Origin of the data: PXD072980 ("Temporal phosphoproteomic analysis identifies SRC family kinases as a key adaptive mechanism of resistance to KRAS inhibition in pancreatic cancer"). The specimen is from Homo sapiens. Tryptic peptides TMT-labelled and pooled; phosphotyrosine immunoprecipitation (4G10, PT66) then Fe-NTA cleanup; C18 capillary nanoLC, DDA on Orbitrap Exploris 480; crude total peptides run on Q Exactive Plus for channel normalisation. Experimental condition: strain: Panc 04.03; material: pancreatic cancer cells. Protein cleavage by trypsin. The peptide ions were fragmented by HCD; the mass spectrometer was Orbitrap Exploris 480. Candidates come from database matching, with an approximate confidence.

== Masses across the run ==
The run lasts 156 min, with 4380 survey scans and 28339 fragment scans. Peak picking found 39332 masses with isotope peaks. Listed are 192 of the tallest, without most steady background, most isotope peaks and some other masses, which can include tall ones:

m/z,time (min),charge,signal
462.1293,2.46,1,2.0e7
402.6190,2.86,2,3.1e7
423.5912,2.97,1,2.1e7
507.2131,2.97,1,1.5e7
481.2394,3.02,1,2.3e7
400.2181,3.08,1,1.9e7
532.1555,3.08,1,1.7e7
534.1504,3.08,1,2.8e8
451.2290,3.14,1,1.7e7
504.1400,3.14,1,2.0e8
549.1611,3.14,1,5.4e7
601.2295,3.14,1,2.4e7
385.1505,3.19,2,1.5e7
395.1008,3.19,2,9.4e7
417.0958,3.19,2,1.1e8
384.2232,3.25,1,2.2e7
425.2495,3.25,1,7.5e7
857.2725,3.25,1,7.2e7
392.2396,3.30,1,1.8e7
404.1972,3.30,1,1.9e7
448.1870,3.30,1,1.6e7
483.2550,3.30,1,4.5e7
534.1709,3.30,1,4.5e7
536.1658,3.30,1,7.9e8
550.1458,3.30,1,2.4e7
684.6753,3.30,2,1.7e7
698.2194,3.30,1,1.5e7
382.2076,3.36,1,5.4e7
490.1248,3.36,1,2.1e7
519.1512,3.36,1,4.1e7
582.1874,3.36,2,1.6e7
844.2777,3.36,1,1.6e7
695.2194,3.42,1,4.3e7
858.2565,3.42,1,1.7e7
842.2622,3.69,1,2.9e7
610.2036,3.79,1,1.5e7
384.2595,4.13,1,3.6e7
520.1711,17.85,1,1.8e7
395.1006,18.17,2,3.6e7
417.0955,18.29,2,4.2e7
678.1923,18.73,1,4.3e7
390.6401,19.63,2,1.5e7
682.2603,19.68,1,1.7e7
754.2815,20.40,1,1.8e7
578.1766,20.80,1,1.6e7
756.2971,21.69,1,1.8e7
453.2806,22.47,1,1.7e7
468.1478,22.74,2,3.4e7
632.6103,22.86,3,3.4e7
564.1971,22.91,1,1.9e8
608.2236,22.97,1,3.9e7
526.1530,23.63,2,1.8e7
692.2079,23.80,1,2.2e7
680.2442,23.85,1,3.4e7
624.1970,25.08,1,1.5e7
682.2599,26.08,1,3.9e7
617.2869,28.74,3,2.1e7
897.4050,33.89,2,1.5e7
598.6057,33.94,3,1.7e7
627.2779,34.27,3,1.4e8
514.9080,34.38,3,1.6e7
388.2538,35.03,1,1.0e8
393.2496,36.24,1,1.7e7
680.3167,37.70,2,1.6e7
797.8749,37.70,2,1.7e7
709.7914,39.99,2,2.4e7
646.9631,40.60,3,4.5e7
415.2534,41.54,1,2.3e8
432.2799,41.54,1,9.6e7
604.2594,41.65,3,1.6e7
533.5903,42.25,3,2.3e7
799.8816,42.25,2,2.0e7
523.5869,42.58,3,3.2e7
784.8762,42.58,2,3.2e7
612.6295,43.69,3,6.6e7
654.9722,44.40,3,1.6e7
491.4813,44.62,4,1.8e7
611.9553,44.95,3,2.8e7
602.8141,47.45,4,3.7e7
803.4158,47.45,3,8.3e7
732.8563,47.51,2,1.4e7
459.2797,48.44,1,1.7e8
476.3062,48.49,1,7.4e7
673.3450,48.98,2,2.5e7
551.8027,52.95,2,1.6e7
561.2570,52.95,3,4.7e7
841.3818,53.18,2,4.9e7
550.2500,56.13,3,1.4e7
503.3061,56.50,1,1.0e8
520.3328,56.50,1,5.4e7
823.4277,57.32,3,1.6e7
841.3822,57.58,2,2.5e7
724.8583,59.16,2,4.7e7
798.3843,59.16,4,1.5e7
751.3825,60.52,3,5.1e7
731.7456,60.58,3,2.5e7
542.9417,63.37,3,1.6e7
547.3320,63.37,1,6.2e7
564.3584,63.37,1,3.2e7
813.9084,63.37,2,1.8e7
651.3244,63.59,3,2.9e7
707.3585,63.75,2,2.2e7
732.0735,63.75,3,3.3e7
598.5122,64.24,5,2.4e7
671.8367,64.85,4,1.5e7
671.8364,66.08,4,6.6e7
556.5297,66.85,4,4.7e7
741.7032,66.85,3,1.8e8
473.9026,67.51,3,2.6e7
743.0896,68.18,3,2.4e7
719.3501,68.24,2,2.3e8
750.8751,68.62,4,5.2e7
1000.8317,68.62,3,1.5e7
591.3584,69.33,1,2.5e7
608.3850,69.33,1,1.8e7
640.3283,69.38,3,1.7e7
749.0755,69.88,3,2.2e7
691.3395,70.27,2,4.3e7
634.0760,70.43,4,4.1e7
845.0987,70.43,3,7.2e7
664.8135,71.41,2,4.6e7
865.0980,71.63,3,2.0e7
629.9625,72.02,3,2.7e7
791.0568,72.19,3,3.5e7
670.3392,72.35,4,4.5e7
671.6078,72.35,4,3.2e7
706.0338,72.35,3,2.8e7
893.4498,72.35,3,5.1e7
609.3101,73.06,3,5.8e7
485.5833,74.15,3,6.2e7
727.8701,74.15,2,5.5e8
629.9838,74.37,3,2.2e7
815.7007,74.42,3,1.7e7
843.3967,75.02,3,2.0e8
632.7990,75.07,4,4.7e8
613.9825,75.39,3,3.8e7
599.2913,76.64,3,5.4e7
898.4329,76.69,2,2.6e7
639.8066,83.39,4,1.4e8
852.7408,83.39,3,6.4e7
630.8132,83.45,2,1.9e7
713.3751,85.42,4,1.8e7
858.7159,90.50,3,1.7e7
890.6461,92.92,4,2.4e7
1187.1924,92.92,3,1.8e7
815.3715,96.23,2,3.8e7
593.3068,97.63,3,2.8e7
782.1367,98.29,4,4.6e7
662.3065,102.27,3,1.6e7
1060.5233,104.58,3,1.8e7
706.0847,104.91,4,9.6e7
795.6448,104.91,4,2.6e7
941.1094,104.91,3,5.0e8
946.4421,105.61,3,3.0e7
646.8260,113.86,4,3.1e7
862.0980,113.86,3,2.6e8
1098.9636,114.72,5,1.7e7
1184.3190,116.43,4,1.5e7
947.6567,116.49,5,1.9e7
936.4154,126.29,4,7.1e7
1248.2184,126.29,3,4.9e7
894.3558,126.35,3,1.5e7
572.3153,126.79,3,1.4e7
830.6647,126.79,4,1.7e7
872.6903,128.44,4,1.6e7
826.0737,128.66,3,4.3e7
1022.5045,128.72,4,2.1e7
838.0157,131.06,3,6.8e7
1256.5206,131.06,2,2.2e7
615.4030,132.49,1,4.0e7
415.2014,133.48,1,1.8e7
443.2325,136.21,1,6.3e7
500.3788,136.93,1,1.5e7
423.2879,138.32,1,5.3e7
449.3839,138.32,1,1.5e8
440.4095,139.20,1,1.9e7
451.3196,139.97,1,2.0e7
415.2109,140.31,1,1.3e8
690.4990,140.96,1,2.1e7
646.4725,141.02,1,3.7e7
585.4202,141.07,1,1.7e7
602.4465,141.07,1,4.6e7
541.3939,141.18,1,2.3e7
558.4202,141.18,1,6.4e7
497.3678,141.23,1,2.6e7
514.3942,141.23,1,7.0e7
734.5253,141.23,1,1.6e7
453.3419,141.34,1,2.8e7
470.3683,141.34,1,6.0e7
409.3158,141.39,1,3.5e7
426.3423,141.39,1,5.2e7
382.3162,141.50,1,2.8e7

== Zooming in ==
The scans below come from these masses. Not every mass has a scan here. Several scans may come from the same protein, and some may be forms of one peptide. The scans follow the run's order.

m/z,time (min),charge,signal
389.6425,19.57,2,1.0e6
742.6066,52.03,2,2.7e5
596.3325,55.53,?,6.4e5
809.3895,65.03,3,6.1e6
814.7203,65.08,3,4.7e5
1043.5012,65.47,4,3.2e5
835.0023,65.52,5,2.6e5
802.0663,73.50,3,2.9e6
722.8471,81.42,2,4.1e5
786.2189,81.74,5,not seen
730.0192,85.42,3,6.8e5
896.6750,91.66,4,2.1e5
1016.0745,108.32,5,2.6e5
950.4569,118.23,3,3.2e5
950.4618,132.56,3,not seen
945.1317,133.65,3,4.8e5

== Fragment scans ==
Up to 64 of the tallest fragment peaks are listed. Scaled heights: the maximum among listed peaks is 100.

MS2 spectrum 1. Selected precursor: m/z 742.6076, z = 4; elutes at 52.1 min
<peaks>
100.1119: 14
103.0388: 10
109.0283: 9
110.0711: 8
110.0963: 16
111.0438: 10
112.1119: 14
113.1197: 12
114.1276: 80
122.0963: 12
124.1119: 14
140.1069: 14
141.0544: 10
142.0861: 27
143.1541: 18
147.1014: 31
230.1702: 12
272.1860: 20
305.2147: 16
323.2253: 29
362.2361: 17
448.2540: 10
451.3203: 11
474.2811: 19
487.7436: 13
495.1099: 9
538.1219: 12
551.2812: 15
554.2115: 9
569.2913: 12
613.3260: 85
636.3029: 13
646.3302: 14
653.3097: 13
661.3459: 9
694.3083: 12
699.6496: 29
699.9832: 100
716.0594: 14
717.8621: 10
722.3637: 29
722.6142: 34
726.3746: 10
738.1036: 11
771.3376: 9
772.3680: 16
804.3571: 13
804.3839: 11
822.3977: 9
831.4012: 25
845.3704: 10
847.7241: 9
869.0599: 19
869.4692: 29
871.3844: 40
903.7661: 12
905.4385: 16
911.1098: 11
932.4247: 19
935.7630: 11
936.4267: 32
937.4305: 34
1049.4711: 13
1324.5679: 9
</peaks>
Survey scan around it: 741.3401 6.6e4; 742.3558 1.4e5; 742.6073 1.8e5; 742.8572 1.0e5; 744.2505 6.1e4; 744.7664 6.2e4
Rank 1: (+304.21)-GPPPTDPY(+79.97)GRPPPYDRGDYGPPGR as its M+2 isotope, 55%
Source protein: Cleavage and polyadenylation specificity factor subunit 6 (CPSF6, Q16630), if the peptide is right
Peak identities:
m/z 305.2147: tag ion
m/z 362.2361: b1
m/z 487.7436: y9^2+
m/z 646.3302: y6
m/z 699.6496: y18^3+
m/z 699.9832: y18^3+ M+1
m/z 772.3680: y14^2+
m/z 869.4692: b6

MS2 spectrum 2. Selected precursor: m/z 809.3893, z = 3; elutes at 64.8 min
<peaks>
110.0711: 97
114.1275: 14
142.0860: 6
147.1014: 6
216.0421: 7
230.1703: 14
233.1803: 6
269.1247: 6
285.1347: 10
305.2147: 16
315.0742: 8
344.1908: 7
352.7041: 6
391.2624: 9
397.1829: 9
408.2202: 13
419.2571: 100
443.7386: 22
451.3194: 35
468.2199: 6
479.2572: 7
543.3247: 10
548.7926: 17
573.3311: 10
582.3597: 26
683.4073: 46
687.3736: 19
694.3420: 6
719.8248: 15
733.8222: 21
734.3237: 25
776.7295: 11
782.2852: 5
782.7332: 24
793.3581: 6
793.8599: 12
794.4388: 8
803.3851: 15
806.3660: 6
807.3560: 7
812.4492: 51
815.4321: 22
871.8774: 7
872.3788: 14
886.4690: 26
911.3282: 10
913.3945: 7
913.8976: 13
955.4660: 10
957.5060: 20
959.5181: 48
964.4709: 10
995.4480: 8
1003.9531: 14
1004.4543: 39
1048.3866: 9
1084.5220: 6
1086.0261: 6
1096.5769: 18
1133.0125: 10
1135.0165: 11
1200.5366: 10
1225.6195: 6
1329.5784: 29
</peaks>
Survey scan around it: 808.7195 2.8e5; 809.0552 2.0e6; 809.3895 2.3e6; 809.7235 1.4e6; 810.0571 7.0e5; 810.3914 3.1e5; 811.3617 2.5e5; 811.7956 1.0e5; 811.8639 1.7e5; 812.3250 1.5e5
Rank 1: (+304.21)-NPGNQAAY(+79.97)EHFETMK(+304.21) as its M+1 isotope, 90%
Source protein: Vinculin (VCL, P18206)
Peak identities:
m/z 110.0711: imm. H
m/z 216.0421: imm. Y(ph)
m/z 269.1247: int(PGN)
m/z 285.1347: int(HF)
m/z 305.2147: tag ion
m/z 315.0742: int(AY(+79.97))
m/z 391.2624: a1
m/z 397.1829: int(PGNQ)
m/z 419.2571: b1
m/z 451.3194: y1
m/z 468.2199: int(PGNQA)
m/z 548.7926: y6^2+
m/z 573.3311: b3
m/z 582.3597: y2
m/z 683.4073: y3
m/z 687.3736: b4
m/z 733.8222: b10^2+
m/z 734.3237: b10^2+ M+1
m/z 794.4388: y4-H2O
m/z 803.3851: precursor-NH3^3+
m/z 807.3560: b11^2+
m/z 812.4492: y4
m/z 815.4321: b5
m/z 871.8774: b12^2+
m/z 872.3788: b12^2+ M+1
m/z 886.4690: b6
m/z 913.3945: b13-H2O^2+
m/z 913.8976: b13-H2O^2+ M+1
m/z 957.5060: b7
m/z 959.5181: y5
m/z 995.4480: y14-NH3^2+
m/z 1003.9531: y14^2+
m/z 1004.4543: y14^2+ M+1
m/z 1096.5769: y6
m/z 1200.5366: b8
m/z 1225.6195: y7
m/z 1329.5784: b9

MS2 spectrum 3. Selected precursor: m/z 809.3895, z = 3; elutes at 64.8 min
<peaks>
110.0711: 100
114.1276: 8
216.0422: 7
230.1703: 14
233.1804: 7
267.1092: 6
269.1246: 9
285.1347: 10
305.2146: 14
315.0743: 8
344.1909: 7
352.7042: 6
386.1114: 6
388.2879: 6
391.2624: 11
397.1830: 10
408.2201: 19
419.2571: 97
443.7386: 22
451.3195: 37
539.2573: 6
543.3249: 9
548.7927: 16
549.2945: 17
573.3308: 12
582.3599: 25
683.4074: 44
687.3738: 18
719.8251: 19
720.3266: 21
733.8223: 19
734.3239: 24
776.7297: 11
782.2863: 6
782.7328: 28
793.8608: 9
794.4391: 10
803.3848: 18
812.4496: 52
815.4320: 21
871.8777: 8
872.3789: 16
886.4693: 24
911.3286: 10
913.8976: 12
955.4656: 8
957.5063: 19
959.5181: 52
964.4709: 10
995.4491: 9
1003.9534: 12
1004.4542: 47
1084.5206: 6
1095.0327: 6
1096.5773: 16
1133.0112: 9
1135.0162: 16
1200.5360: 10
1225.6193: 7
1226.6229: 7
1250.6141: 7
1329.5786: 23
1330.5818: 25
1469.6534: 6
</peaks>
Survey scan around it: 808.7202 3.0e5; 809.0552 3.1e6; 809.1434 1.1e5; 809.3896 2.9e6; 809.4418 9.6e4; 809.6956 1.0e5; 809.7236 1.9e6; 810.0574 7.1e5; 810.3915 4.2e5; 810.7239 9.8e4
Rank 1: (+304.21)-NPGNQAAY(+79.97)EHFETMK(+304.21) as its M+1 isotope, 90%
Source protein: Vinculin (VCL, P18206)
Peak identities:
m/z 110.0711: imm. H
m/z 216.0422: imm. Y(ph)
m/z 267.1092: int(EH)
m/z 269.1246: int(PGN)
m/z 285.1347: int(HF)
m/z 305.2146: tag ion
m/z 315.0743: int(AY(+79.97))
m/z 386.1114: int(AAY(+79.97))
m/z 391.2624: a1
m/z 397.1830: int(PGNQ)
m/z 419.2571: b1
m/z 451.3195: y1
m/z 539.2573: int(PGNQAA)
m/z 548.7927: y6^2+
m/z 549.2945: y6^2+ M+1
m/z 573.3308: b3
m/z 582.3599: y2
m/z 683.4074: y3
m/z 687.3738: b4
m/z 733.8223: b10^2+
m/z 734.3239: b10^2+ M+1
m/z 794.4391: y4-H2O
m/z 803.3848: precursor-NH3^3+
m/z 812.4496: y4
m/z 815.4320: b5
m/z 871.8777: b12^2+
m/z 872.3789: b12^2+ M+1
m/z 886.4693: b6
m/z 957.5063: b7
m/z 959.5181: y5
m/z 1003.9534: y14^2+
m/z 1004.4542: y14^2+ M+1
m/z 1096.5773: y6
m/z 1200.5360: b8
m/z 1225.6193: y7
m/z 1226.6229: y7 M+1
m/z 1329.5786: b9
m/z 1330.5818: b9 M+1

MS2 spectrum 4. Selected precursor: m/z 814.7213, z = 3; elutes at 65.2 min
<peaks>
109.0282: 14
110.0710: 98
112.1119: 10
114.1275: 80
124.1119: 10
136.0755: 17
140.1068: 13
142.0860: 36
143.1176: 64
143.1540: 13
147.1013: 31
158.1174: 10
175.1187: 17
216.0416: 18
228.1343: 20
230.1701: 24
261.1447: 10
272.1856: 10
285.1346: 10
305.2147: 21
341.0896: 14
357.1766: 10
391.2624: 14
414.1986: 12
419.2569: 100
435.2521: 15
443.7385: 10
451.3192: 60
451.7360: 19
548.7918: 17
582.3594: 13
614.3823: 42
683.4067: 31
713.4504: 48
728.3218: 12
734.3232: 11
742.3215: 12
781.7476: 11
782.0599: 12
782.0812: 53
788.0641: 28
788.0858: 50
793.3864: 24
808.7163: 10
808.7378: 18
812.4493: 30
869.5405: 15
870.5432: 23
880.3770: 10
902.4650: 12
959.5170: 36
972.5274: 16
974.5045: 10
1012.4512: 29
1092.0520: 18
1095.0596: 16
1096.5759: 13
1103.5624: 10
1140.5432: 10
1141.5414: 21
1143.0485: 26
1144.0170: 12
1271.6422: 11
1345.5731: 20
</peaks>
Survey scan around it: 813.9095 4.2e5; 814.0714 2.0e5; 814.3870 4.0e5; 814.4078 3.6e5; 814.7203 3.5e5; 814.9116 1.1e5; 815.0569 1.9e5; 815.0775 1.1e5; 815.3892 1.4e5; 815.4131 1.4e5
Rank 1: (+304.21)-NPQM(+15.99)PQY(+79.97)SSPQPGSALSPR, 40%
Source protein: AT-rich interactive domain-containing protein 1A (ARID1A, O14497), if the peptide is right
Peak identities:
m/z 136.0755: imm. Y
m/z 175.1187: y1
m/z 216.0416: imm. Y(ph)
m/z 228.1343: y4-NH3^2+
m/z 305.2147: tag ion
m/z 391.2624: a1
m/z 419.2569: b1
m/z 548.7918: y11^2+
m/z 782.0599: precursor-H3PO4^3+
m/z 793.3864: precursor-CH4SO^3+
m/z 808.7163: precursor-H2O^3+
m/z 1012.4512: y18^2+
m/z 1096.5759: y11

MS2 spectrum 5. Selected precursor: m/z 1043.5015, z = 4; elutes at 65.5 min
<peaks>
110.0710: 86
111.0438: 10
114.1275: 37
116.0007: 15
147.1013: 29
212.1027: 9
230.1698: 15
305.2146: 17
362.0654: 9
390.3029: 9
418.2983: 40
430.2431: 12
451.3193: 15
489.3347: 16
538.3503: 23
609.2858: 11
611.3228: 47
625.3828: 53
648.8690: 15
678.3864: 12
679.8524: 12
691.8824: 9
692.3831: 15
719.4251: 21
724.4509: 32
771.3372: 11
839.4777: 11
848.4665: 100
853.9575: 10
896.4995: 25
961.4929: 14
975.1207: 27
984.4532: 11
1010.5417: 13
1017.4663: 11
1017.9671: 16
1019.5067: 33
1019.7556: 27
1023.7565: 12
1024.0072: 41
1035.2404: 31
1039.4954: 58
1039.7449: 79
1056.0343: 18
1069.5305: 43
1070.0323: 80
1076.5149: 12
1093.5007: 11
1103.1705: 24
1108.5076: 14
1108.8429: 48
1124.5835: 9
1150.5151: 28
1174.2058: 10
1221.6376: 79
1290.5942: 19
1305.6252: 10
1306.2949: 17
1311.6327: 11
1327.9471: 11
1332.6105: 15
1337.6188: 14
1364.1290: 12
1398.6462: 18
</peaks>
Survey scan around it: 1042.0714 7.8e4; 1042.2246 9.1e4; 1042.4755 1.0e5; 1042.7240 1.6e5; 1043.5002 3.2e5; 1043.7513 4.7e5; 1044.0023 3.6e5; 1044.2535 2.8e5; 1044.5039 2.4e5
Rank 1: (+304.21)-LATEEPPPRSPPESESEPY(+79.97)TFSHPNNGDVSSK(+304.21), 70% / (+304.21)-LATEEPPPRSPPESESEPYT(+79.97)FSHPNNGDVSSK(+304.21), 15% / (+304.21)-LATEEPPPRSPPESESEPYTFS(+79.97)HPNNGDVSSK(+304.21), 10%
Source protein: CUB domain-containing protein 1 (CDCP1, Q9H5V8)
Peak identities (top candidate):
m/z 110.0710: imm. H
m/z 212.1027: int(PN)
m/z 305.2146: tag ion
m/z 390.3029: a1
m/z 418.2983: b1
m/z 451.3193: y1
m/z 489.3347: b2
m/z 538.3503: y2
m/z 611.3228: y9^2+
m/z 625.3828: y3
m/z 679.8524: y10^2+
m/z 691.8824: b10^2+
m/z 692.3831: b10^2+ M+1
m/z 719.4251: b4
m/z 724.4509: y4
m/z 839.4777: y5
m/z 848.4665: b5
m/z 896.4995: y6
m/z 961.4929: b15^2+
m/z 1010.5417: y7
m/z 1017.4663: y15^2+
m/z 1017.9671: y15^2+ M+1
m/z 1069.5305: b17^2+
m/z 1070.0323: b17^2+ M+1
m/z 1108.5076: y27^3+
m/z 1108.8429: y27^3+ M+1
m/z 1124.5835: y8
m/z 1221.6376: y9

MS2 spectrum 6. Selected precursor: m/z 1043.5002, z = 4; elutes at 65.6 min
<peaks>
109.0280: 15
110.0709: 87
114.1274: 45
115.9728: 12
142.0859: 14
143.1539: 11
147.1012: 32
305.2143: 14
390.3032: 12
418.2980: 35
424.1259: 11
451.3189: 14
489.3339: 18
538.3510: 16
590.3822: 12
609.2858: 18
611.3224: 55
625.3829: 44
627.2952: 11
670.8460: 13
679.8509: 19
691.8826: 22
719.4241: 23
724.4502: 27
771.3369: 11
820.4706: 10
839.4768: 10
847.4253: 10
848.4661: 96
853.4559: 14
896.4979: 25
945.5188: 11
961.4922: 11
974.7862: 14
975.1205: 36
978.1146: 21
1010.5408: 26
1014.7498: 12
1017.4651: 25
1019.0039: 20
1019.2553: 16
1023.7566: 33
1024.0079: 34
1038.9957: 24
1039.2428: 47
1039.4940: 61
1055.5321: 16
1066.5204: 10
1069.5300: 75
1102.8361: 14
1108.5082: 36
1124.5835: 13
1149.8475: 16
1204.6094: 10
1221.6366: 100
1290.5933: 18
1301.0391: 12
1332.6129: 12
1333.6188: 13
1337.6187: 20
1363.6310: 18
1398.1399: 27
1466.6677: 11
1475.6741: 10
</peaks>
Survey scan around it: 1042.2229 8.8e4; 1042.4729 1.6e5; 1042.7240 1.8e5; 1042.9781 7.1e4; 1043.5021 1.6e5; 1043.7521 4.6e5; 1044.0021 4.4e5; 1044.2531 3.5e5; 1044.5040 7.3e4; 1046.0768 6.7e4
Rank 1: (+304.21)-LATEEPPPRSPPESESEPY(+79.97)TFSHPNNGDVSSK(+304.21), 98%
Source protein: CUB domain-containing protein 1 (CDCP1, Q9H5V8)
Peak identities:
m/z 110.0709: imm. H
m/z 305.2143: tag ion
m/z 390.3032: a1
m/z 418.2980: b1
m/z 451.3189: y1
m/z 489.3339: b2
m/z 538.3510: y2
m/z 590.3822: b3
m/z 611.3224: y9^2+
m/z 625.3829: y3
m/z 670.8460: y10-H2O^2+
m/z 679.8509: y10^2+
m/z 691.8826: b10^2+
m/z 719.4241: b4
m/z 724.4502: y4
m/z 820.4706: a5
m/z 839.4768: y5
m/z 847.4253: y13^2+
m/z 848.4661: b5
m/z 853.4559: b13^2+
m/z 896.4979: y6
m/z 945.5188: b6
m/z 961.4922: b15^2+
m/z 1010.5408: y7
m/z 1017.4651: y15^2+
m/z 1019.0039: precursor-H3PO4^4+
m/z 1019.2553: precursor-H3PO4^4+ M+1
m/z 1038.9957: precursor-H2O^4+
m/z 1039.2428: precursor-NH3^4+
m/z 1039.4940: precursor-NH3^4+ M+1
m/z 1069.5300: b17^2+
m/z 1108.5082: y27^3+
m/z 1124.5835: y8
m/z 1149.8475: b28^3+
m/z 1204.6094: y9-NH3
m/z 1221.6366: y9
m/z 1363.6310: b21^2+
m/z 1398.1399: b22-H2O^2+
m/z 1466.6677: b23-H2O^2+
m/z 1475.6741: b23^2+

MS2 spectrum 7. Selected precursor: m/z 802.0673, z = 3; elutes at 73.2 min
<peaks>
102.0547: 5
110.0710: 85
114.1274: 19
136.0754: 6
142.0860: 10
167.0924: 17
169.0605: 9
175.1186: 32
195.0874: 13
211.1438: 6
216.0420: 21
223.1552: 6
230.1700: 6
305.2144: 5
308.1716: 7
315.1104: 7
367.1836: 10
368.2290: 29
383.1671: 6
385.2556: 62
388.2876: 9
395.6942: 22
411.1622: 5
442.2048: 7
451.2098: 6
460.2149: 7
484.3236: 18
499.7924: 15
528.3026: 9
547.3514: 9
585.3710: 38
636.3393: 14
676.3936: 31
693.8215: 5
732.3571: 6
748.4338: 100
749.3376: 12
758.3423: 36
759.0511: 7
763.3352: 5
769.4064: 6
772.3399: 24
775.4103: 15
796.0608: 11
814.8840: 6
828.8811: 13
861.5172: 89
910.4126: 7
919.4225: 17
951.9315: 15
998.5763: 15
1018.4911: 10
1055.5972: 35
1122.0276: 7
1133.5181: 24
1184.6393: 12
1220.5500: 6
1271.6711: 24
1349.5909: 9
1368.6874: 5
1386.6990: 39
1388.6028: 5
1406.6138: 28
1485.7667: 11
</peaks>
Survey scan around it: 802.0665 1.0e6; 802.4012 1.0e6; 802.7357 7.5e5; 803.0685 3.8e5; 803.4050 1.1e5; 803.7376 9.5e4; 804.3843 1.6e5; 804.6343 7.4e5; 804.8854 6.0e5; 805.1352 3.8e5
Rank 1: (+42.01)-SGGK(+304.21)Y(+79.97)VDSEGHLYTVPIR, 99%
Source protein: Caveolin-1 (CAV1, Q03135)
Peak identities:
m/z 102.0547: a1
m/z 110.0710: imm. H
m/z 136.0754: imm. Y
m/z 167.0924: int(GH-CO)
m/z 169.0605: b2-H2O
m/z 175.1186: y1
m/z 195.0874: int(GH)
m/z 211.1438: int(PI)
m/z 216.0420: imm. Y(ph)
m/z 305.2144: tag ion
m/z 308.1716: int(GHL)
m/z 368.2290: y3-NH3
m/z 385.2556: y3
m/z 411.1622: int(SEGH)
m/z 451.2098: b5-H2O^2+
m/z 460.2149: b5^2+
m/z 484.3236: y4
m/z 499.7924: y8^2+
m/z 528.3026: y9^2+
m/z 547.3514: int(GGK(+304.21))
m/z 585.3710: y5
m/z 636.3393: y11^2+
m/z 676.3936: b4
m/z 748.4338: y6
m/z 759.0511: y17^3+
m/z 763.3352: b11-H2O^2+
m/z 769.4064: precursor-H3PO4^3+
m/z 772.3399: b11^2+
m/z 775.4103: int(K(+304.21)Y(+79.97)V)
m/z 796.0608: precursor-H2O^3+
m/z 828.8811: b12^2+
m/z 861.5172: y7
m/z 910.4126: b13^2+
m/z 919.4225: b5
m/z 951.9315: b14-H2O^2+
m/z 998.5763: y8
m/z 1018.4911: b6
m/z 1055.5972: y9
m/z 1133.5181: b7
m/z 1184.6393: y10
m/z 1220.5500: b8
m/z 1271.6711: y11
m/z 1349.5909: b9
m/z 1368.6874: y12-H2O
m/z 1386.6990: y12
m/z 1388.6028: b10-H2O
m/z 1406.6138: b10
m/z 1485.7667: y13

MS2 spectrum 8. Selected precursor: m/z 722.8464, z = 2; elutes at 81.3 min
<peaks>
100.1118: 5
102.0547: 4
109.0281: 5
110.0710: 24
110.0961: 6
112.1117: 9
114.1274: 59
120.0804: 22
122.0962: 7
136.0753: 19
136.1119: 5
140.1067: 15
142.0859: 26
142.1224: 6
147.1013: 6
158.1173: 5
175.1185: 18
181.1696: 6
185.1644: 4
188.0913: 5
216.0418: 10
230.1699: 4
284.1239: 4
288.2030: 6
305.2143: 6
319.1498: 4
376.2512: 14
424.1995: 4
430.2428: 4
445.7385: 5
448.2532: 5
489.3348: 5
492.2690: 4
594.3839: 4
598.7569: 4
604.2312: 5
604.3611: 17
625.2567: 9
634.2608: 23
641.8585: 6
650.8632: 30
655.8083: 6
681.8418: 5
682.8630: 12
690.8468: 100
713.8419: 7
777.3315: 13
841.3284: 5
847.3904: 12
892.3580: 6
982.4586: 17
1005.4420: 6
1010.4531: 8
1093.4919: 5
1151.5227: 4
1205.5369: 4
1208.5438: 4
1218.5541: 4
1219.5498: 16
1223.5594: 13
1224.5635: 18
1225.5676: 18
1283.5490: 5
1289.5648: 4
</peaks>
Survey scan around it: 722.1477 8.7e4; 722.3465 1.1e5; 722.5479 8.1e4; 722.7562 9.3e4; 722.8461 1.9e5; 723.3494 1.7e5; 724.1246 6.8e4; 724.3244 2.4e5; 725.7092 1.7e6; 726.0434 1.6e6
Rank 1: (+304.21)-ALDY(+79.97)YM(+15.99)LR, 95%
Source protein: Talin-1 (TLN1, Q9Y490)
Peak identities:
m/z 136.0753: imm. Y
m/z 175.1185: y1
m/z 216.0418: imm. Y(ph)
m/z 288.2030: y2
m/z 305.2143: tag ion
m/z 376.2512: b1
m/z 489.3348: b2
m/z 604.3611: b3
m/z 690.8468: precursor-CH4SO^2+
m/z 713.8419: precursor-H2O^2+
m/z 777.3315: y5-CH4SO
m/z 841.3284: y5
m/z 847.3904: b4
m/z 892.3580: y6-CH4SO
m/z 982.4586: a5
m/z 1005.4420: y7-CH4SO
m/z 1010.4531: b5
m/z 1093.4919: b6-CH4SO

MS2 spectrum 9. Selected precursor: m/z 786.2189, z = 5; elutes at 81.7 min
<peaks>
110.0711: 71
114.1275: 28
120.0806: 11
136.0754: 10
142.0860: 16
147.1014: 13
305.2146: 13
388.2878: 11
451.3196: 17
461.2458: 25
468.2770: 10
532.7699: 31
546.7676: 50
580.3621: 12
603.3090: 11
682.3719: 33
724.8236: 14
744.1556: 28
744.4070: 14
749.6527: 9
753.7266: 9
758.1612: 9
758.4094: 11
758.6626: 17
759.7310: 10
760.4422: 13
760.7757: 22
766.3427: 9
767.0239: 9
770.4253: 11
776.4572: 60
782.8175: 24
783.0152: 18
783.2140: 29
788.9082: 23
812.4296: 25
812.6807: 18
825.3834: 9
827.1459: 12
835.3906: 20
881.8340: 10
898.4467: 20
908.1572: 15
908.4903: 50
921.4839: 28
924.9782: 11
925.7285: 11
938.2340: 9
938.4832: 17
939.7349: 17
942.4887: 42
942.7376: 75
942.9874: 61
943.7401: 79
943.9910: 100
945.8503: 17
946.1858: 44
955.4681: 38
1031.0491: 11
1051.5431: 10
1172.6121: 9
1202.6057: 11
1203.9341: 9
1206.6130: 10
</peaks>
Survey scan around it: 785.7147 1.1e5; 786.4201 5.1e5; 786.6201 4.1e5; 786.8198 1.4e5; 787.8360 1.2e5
Rank 1: (+304.21)-YVDSEGHLY(+79.97)TVPIREQGNIYK(+304.21)PNNK(+304.21), 85% / (+304.21)-YVDSEGHLYTVPIREQGNIY(+79.97)K(+304.21)PNNK(+304.21), 5%
Source protein: Caveolin-1 (CAV1, Q03135)
Peak identities (top candidate):
m/z 110.0711: imm. H
m/z 136.0754: imm. Y
m/z 305.2146: tag ion
m/z 451.3196: y1
m/z 468.2770: b1
m/z 546.7676: b7^2+
m/z 603.3090: b8^2+
m/z 682.3719: b3
m/z 724.8236: b9^2+
m/z 760.4422: y14^3+
m/z 760.7757: y14^3+ M+1
m/z 766.3427: b10-H2O^2+
m/z 776.4572: y4
m/z 782.8175: precursor-NH3^5+
m/z 783.0152: precursor-NH3^5+ M+1
m/z 783.2140: precursor-NH3^5+ M+2
m/z 827.1459: y16^3+
m/z 898.4467: b5
m/z 908.1572: y17^3+
m/z 945.8503: y18^3+
m/z 946.1858: y18^3+ M+1
m/z 955.4681: b6

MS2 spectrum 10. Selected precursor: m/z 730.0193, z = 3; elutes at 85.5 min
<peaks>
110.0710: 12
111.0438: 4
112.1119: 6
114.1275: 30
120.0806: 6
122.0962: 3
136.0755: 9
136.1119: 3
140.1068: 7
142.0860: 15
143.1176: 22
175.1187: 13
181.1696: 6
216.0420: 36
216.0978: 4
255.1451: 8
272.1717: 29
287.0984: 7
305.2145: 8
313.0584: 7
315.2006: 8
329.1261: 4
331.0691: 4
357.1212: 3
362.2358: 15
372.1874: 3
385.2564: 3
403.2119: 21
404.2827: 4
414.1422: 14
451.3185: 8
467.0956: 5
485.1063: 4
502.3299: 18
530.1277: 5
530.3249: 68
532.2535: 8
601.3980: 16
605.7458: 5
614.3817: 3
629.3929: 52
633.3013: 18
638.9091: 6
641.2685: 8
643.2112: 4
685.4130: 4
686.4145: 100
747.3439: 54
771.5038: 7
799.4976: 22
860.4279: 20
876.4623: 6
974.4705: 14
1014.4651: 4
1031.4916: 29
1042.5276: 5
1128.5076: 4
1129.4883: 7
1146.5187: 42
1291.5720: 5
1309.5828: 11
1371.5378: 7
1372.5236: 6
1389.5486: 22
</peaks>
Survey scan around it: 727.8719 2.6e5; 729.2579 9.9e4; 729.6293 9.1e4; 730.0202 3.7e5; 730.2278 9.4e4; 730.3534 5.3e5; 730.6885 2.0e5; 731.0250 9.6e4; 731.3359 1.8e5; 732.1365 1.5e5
Rank 1: (+304.21)-PAVGIY(+79.97)NDNINTEMPR, 95%
Source protein: CUB domain-containing protein 1 (CDCP1, Q9H5V8)
Peak identities:
m/z 136.0755: imm. Y
m/z 175.1187: y1
m/z 216.0420: imm. Y(ph)
m/z 255.1451: y2-NH3
m/z 272.1717: y2
m/z 305.2145: tag ion
m/z 403.2119: y3
m/z 414.1422: int(GIY(+79.97))
m/z 532.2535: y4
m/z 601.3980: a4
m/z 629.3929: b4
m/z 633.3013: y5
m/z 747.3439: y6
m/z 860.4279: y7
m/z 974.4705: y8

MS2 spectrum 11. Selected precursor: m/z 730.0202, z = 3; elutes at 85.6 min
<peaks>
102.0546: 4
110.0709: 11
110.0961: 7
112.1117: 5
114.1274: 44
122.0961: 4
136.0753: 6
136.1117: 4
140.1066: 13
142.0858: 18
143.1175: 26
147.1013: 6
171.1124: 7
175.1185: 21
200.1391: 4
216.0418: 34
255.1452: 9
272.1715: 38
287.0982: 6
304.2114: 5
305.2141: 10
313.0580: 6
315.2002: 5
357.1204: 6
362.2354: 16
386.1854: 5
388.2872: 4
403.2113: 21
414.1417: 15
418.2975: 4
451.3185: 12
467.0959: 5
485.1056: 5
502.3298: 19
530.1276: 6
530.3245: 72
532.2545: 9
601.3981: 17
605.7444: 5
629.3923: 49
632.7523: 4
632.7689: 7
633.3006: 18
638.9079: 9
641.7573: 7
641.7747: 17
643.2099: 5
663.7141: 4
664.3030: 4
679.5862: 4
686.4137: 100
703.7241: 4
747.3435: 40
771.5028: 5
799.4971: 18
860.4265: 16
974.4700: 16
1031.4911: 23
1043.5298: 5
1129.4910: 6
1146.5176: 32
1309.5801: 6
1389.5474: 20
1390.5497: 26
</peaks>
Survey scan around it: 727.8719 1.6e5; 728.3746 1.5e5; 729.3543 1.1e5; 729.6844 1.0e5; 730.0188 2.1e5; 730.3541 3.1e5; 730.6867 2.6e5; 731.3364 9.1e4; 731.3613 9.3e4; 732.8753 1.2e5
The same precursor as scan 10 and at about the same time. The peaks in common include scan 10's y1, y2, y3, y4, y5, y6, y7 and y8.
Rank 1: (+304.21)-PAVGIY(+79.97)NDNINTEMPR, 95%
Source protein: CUB domain-containing protein 1 (CDCP1, Q9H5V8)
Peak identities:
m/z 102.0546: imm. E
m/z 136.0753: imm. Y
m/z 175.1185: y1
m/z 216.0418: imm. Y(ph)
m/z 255.1452: y2-NH3
m/z 272.1715: y2
m/z 305.2141: tag ion
m/z 386.1854: y3-NH3
m/z 403.2113: y3
m/z 414.1417: int(GIY(+79.97))
m/z 532.2545: y4
m/z 601.3981: a4
m/z 629.3923: b4
m/z 633.3006: y5
m/z 747.3435: y6
m/z 860.4265: y7
m/z 974.4700: y8

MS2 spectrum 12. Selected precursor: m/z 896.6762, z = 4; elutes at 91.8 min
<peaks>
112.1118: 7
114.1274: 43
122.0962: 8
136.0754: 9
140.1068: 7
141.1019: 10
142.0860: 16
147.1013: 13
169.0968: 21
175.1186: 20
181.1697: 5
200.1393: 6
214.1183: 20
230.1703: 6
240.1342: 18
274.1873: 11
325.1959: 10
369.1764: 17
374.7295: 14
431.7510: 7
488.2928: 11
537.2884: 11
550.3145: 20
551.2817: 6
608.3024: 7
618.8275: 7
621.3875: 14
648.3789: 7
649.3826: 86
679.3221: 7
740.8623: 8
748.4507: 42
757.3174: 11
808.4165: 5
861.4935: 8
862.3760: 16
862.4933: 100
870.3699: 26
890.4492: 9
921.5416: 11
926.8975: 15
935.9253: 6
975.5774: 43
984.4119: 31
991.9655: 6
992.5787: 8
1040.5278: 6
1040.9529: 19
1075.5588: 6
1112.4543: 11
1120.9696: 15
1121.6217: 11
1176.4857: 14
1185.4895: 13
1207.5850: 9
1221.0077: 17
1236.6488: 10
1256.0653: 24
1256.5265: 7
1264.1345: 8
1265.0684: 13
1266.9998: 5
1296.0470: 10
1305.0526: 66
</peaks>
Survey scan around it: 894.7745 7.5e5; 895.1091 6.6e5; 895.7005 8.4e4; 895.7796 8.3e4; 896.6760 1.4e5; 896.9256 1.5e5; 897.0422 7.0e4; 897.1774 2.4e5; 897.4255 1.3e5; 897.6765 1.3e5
Rank 1: (+304.21)-STGVVNIPAAEC(+57.02)LDEY(+79.97)EDDEAGQK(+304.21)ER, 99%
Source protein: PRKC apoptosis WT1 regulator protein (PAWR, Q96IZ0)
Peak identities:
m/z 136.0754: imm. Y
m/z 141.1019: int(PA-CO)
m/z 169.0968: int(PA)
m/z 175.1186: y1
m/z 214.1183: int(VN)
m/z 240.1342: int(PAA)
m/z 369.1764: int(PAAE)
m/z 550.3145: b3
m/z 618.8275: y8^2+
m/z 621.3875: a4
m/z 649.3826: b4
m/z 740.8623: y10^2+
m/z 748.4507: b5
m/z 862.3760: y11^2+
m/z 862.4933: b6
m/z 870.3699: y19^3+
m/z 921.5416: y5
m/z 926.8975: y12^2+
m/z 975.5774: b7
m/z 984.4119: y13^2+
m/z 992.5787: y6
m/z 1040.9529: y14^2+
m/z 1112.4543: y15-NH3^2+
m/z 1120.9696: y15^2+
m/z 1121.6217: y7
m/z 1176.4857: y16-H2O^2+
m/z 1185.4895: y16^2+
m/z 1221.0077: y17^2+
m/z 1236.6488: y8
m/z 1256.5265: y18^2+
m/z 1296.0470: y19-H2O^2+
m/z 1305.0526: y19^2+

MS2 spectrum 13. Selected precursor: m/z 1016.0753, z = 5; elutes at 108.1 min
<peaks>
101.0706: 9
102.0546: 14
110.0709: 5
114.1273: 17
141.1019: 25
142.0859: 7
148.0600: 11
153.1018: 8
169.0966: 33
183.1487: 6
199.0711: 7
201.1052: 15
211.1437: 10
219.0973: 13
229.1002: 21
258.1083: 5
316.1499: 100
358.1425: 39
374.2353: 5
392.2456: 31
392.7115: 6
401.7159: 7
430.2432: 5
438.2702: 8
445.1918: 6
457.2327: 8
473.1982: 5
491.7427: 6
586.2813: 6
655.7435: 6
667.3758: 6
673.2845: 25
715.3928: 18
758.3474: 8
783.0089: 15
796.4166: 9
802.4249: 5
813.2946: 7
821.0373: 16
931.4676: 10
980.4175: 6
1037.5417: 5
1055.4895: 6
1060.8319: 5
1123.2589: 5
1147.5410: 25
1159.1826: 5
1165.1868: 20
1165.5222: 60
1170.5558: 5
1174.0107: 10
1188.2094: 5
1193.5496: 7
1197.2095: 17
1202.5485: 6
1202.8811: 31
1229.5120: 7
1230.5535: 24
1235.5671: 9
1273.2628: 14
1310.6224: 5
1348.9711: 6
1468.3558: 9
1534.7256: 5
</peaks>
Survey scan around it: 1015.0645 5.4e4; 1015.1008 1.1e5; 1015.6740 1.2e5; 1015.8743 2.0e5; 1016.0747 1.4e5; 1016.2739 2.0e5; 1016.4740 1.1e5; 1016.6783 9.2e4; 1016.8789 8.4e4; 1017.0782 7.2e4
Rank 1: (+304.21)-SPPESESEPY(+79.97)TFSHPNNGDVSSK(+304.21)DTDIPLLNTQEPMEPAE as its M+2 isotope, 70% / (+304.21)-SPPESESEPY(+79.97)TFSHPNN(+0.98)GDVSSK(+304.21)DTDIPLLNTQEPMEPAE as its M+1 isotope, 10%
Source protein: CUB domain-containing protein 1 (CDCP1, Q9H5V8), if the peptide is right
Peak identities (top candidate):
m/z 101.0706: imm. Q
m/z 102.0546: imm. E
m/z 110.0709: imm. H
m/z 148.0600: y1
m/z 219.0973: y2
m/z 316.1499: y3
m/z 358.1425: int(EPM)
m/z 392.2456: b1
m/z 438.2702: int(PLLN)
m/z 445.1918: y4
m/z 473.1982: int(NTQE)
m/z 667.3758: int(PLLNTQ)
m/z 673.2845: y6
m/z 715.3928: b4
m/z 802.4249: b5
m/z 813.2946: int(PY(+79.97)TFSH)
m/z 931.4676: b6
m/z 980.4175: b14^2+
m/z 1147.5410: b8
m/z 1165.1868: b26^3+
m/z 1165.5222: b26^3+ M+1
m/z 1202.8811: b27^3+
m/z 1310.6224: b30^3+

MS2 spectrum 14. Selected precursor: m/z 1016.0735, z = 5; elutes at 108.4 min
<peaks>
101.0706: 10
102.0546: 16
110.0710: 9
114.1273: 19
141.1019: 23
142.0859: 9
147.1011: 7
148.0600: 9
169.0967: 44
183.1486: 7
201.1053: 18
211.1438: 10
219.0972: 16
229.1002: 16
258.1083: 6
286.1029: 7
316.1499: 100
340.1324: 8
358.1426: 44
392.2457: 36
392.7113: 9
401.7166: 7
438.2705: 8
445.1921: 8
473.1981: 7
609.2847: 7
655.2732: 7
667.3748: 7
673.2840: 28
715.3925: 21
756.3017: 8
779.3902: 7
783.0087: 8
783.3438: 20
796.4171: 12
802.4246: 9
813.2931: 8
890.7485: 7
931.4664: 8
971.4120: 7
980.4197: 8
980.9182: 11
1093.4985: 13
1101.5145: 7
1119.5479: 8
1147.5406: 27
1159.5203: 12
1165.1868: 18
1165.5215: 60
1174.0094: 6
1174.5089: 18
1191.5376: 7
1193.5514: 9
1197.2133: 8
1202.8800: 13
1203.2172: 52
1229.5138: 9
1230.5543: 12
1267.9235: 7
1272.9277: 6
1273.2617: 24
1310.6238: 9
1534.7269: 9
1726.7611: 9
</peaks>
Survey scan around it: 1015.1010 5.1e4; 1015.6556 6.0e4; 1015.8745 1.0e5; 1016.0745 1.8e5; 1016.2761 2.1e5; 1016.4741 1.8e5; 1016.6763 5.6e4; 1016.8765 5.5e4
Rank 1: (+304.21)-SPPESESEPY(+79.97)TFSHPNNGDVSSK(+304.21)DTDIPLLNTQEPMEPAE as its M+2 isotope, 70% / (+304.21)-SPPESESEPY(+79.97)TFSHPNN(+0.98)GDVSSK(+304.21)DTDIPLLNTQEPMEPAE as its M+1 isotope, 15%
Source protein: CUB domain-containing protein 1 (CDCP1, Q9H5V8), if the peptide is right
Peak identities (top candidate):
m/z 101.0706: imm. Q
m/z 102.0546: imm. E
m/z 110.0710: imm. H
m/z 148.0600: y1
m/z 219.0972: y2
m/z 316.1499: y3
m/z 340.1324: int(EPM-H2O)
m/z 358.1426: int(EPM)
m/z 392.2457: b1
m/z 438.2705: int(PLLN)
m/z 445.1921: y4
m/z 473.1981: int(NTQE)
m/z 655.2732: y6-H2O
m/z 667.3748: int(PLLNTQ)
m/z 673.2840: y6
m/z 715.3925: b4
m/z 802.4246: b5
m/z 813.2931: int(PY(+79.97)TFSH)
m/z 931.4664: b6
m/z 971.4120: b14-H2O^2+
m/z 980.4197: b14^2+
m/z 980.9182: b14^2+ M+1
m/z 1119.5479: a8
m/z 1147.5406: b8
m/z 1165.1868: b26^3+
m/z 1165.5215: b26^3+ M+1
m/z 1202.8800: b27^3+
m/z 1203.2172: b27^3+ M+1
m/z 1272.9277: b29^3+
m/z 1273.2617: b29^3+ M+1
m/z 1310.6238: b30^3+

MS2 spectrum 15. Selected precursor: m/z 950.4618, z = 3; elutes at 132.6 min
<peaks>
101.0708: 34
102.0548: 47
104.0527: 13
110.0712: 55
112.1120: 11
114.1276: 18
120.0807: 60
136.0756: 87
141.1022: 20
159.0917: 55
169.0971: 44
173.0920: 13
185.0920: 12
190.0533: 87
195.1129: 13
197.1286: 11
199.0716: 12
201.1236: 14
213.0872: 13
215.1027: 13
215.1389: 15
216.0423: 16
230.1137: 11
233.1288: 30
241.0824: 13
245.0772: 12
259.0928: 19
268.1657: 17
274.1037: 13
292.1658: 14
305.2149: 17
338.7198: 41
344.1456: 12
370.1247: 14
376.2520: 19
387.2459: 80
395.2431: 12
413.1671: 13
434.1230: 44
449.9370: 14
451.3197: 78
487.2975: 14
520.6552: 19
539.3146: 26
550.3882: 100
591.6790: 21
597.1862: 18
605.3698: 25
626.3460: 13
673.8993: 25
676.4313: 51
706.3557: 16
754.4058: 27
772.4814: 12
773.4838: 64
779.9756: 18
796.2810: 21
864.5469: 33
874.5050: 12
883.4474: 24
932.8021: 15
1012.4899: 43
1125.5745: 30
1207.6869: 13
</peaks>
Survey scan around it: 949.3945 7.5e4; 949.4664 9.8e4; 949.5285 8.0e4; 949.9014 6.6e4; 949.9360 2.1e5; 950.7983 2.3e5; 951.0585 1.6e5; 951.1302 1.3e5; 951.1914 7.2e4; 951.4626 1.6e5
Rank 1: (+42.01)-M(+15.99)EDYQAAEETAFVVDEVSNIVK(+304.21), 90%
Source protein: Dynein light chain Tctex-type 1 (DYNLT1, P63172)
Peak identities:
m/z 101.0708: imm. Q
m/z 102.0548: imm. E
m/z 104.0527: imm. M
m/z 120.0807: imm. F
m/z 136.0756: imm. Y
m/z 190.0533: b1
m/z 305.2149: tag ion
m/z 344.1456: int(VDE)
m/z 370.1247: b3-CH4SO
m/z 434.1230: b3
m/z 451.3197: y1
m/z 550.3882: y2
m/z 597.1862: b4
m/z 796.2810: b6
m/z 864.5469: y5
m/z 1207.6869: y8

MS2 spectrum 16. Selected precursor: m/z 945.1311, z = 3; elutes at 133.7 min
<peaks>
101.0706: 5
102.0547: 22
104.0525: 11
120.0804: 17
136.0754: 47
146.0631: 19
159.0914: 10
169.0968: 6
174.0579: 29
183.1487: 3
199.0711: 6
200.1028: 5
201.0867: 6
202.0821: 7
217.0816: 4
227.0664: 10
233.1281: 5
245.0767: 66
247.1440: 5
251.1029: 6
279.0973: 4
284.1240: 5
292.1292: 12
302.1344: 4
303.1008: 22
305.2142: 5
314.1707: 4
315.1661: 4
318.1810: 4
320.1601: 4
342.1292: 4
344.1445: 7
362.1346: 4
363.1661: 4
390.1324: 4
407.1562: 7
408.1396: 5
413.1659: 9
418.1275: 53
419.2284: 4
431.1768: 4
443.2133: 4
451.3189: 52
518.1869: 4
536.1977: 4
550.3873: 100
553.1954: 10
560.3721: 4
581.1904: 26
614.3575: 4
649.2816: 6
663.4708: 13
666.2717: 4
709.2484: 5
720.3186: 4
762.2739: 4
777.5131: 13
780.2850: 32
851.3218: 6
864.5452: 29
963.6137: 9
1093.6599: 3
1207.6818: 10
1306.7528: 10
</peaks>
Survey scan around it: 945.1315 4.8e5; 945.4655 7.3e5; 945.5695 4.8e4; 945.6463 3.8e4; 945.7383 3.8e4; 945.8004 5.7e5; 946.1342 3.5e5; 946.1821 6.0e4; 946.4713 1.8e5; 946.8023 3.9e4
Compared with scan 15, the neutral mass is about 15.99 Da lighter. The peaks in common include that scan's y1, y2, y5 and y8. Moved by the same mass: scan 15's b1 to 174.0579, b3 to 418.1275, b4 to 581.1904, b6 to 780.2850.
Rank 1: (+42.01)-MEDYQAAEETAFVVDEVSNIVK(+304.21), 99%
Source protein: Dynein light chain Tctex-type 1 (DYNLT1, P63172)
Peak identities:
m/z 101.0706: imm. Q
m/z 102.0547: imm. E
m/z 104.0525: imm. M
m/z 120.0804: imm. F
m/z 136.0754: imm. Y
m/z 146.0631: a1
m/z 174.0579: b1
m/z 200.1028: int(QA)
m/z 201.0867: int(AE)
m/z 202.0821: int(SN)
m/z 217.0816: int(ED-CO)
m/z 227.0664: int(ED-H2O)
m/z 245.0767: int(ED)
m/z 247.1440: int(FV)
m/z 251.1029: int(DY-CO)
m/z 279.0973: int(DY)
m/z 284.1240: int(ETA-H2O)
m/z 292.1292: int(YQ)
m/z 302.1344: int(ETA)
m/z 303.1008: b2
m/z 305.2142: tag ion
m/z 314.1707: int(VVD)
m/z 315.1661: int(SNI)
m/z 318.1810: int(AFV)
m/z 320.1601: int(TAF)
m/z 344.1445: int(VDE)
m/z 363.1661: int(YQA)
m/z 390.1324: a3
m/z 407.1562: int(DYQ)
m/z 408.1396: int(EDY)
m/z 418.1275: b3
m/z 419.2284: int(TAFV)
m/z 431.1768: int(AEET)
m/z 443.2133: int(VVDE)
m/z 451.3189: y1
m/z 536.1977: int(EDYQ)
m/z 550.3873: y2
m/z 553.1954: a4
m/z 581.1904: b4
m/z 663.4708: y3
m/z 709.2484: b5
m/z 762.2739: b6-H2O
m/z 777.5131: y4
m/z 780.2850: b6
m/z 851.3218: b7
m/z 864.5452: y5
m/z 963.6137: y6
m/z 1207.6818: y8
m/z 1306.7528: y9

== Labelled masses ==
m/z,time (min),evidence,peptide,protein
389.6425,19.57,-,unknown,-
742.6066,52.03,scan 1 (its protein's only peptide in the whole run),(+304.21)-GPPPTDPY(+79.97)GRPPPYDRGDYGPPGR as its M+2 isotope (uncertain),"CPSF6, if the peptide is right (rests on one peptide)"
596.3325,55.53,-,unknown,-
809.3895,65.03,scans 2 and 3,(+304.21)-NPGNQAAY(+79.97)EHFETMK(+304.21) as its M+1 isotope,VCL
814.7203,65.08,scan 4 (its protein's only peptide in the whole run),(+304.21)-NPQM(+15.99)PQY(+79.97)SSPQPGSALSPR (only a guess),"ARID1A, if the peptide is right (rests on one peptide)"
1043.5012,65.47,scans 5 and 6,(+304.21)-LATEEPPPRSPPESESEPY(+79.97)TFSHPNNGDVSSK(+304.21),CDCP1
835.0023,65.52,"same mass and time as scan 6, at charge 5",(+304.21)-LATEEPPPRSPPESESEPY(+79.97)TFSHPNNGDVSSK(+304.21),CDCP1
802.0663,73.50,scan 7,(+42.01)-SGGK(+304.21)Y(+79.97)VDSEGHLYTVPIR,CAV1
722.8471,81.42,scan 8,(+304.21)-ALDY(+79.97)YM(+15.99)LR,TLN1
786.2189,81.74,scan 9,(+304.21)-YVDSEGHLY(+79.97)TVPIREQGNIYK(+304.21)PNNK(+304.21) (site uncertain),CAV1
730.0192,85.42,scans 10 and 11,(+304.21)-PAVGIY(+79.97)NDNINTEMPR,CDCP1
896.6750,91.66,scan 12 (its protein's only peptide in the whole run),(+304.21)-STGVVNIPAAEC(+57.02)LDEY(+79.97)EDDEAGQK(+304.21)ER,PAWR (rests on one peptide)
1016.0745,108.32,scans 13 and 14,(+304.21)-SPPESESEPY(+79.97)TFSHPNNGDVSSK(+304.21)DTDIPLLNTQEPMEPAE as its M+2 isotope (uncertain),"CDCP1, if the peptide is right"
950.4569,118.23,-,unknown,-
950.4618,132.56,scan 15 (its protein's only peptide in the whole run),(+42.01)-M(+15.99)EDYQAAEETAFVVDEVSNIVK(+304.21),DYNLT1 (rests on one peptide)
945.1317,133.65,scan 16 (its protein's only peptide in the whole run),(+42.01)-MEDYQAAEETAFVVDEVSNIVK(+304.21),DYNLT1 (rests on one peptide)

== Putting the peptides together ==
- Scans 5, 6, 10 and 11: 2 peptides of CUB domain-containing protein 1 (CDCP1, Q9H5V8). These scans cover residues 702-717 and 788-819 of its 836 residues. Scans 13 and 14 may belong here too.
- Scans 7 and 9: 2 peptides of Caveolin-1 (CAV1, Q03135). These scans cover residues 2-30 of its 178 residues.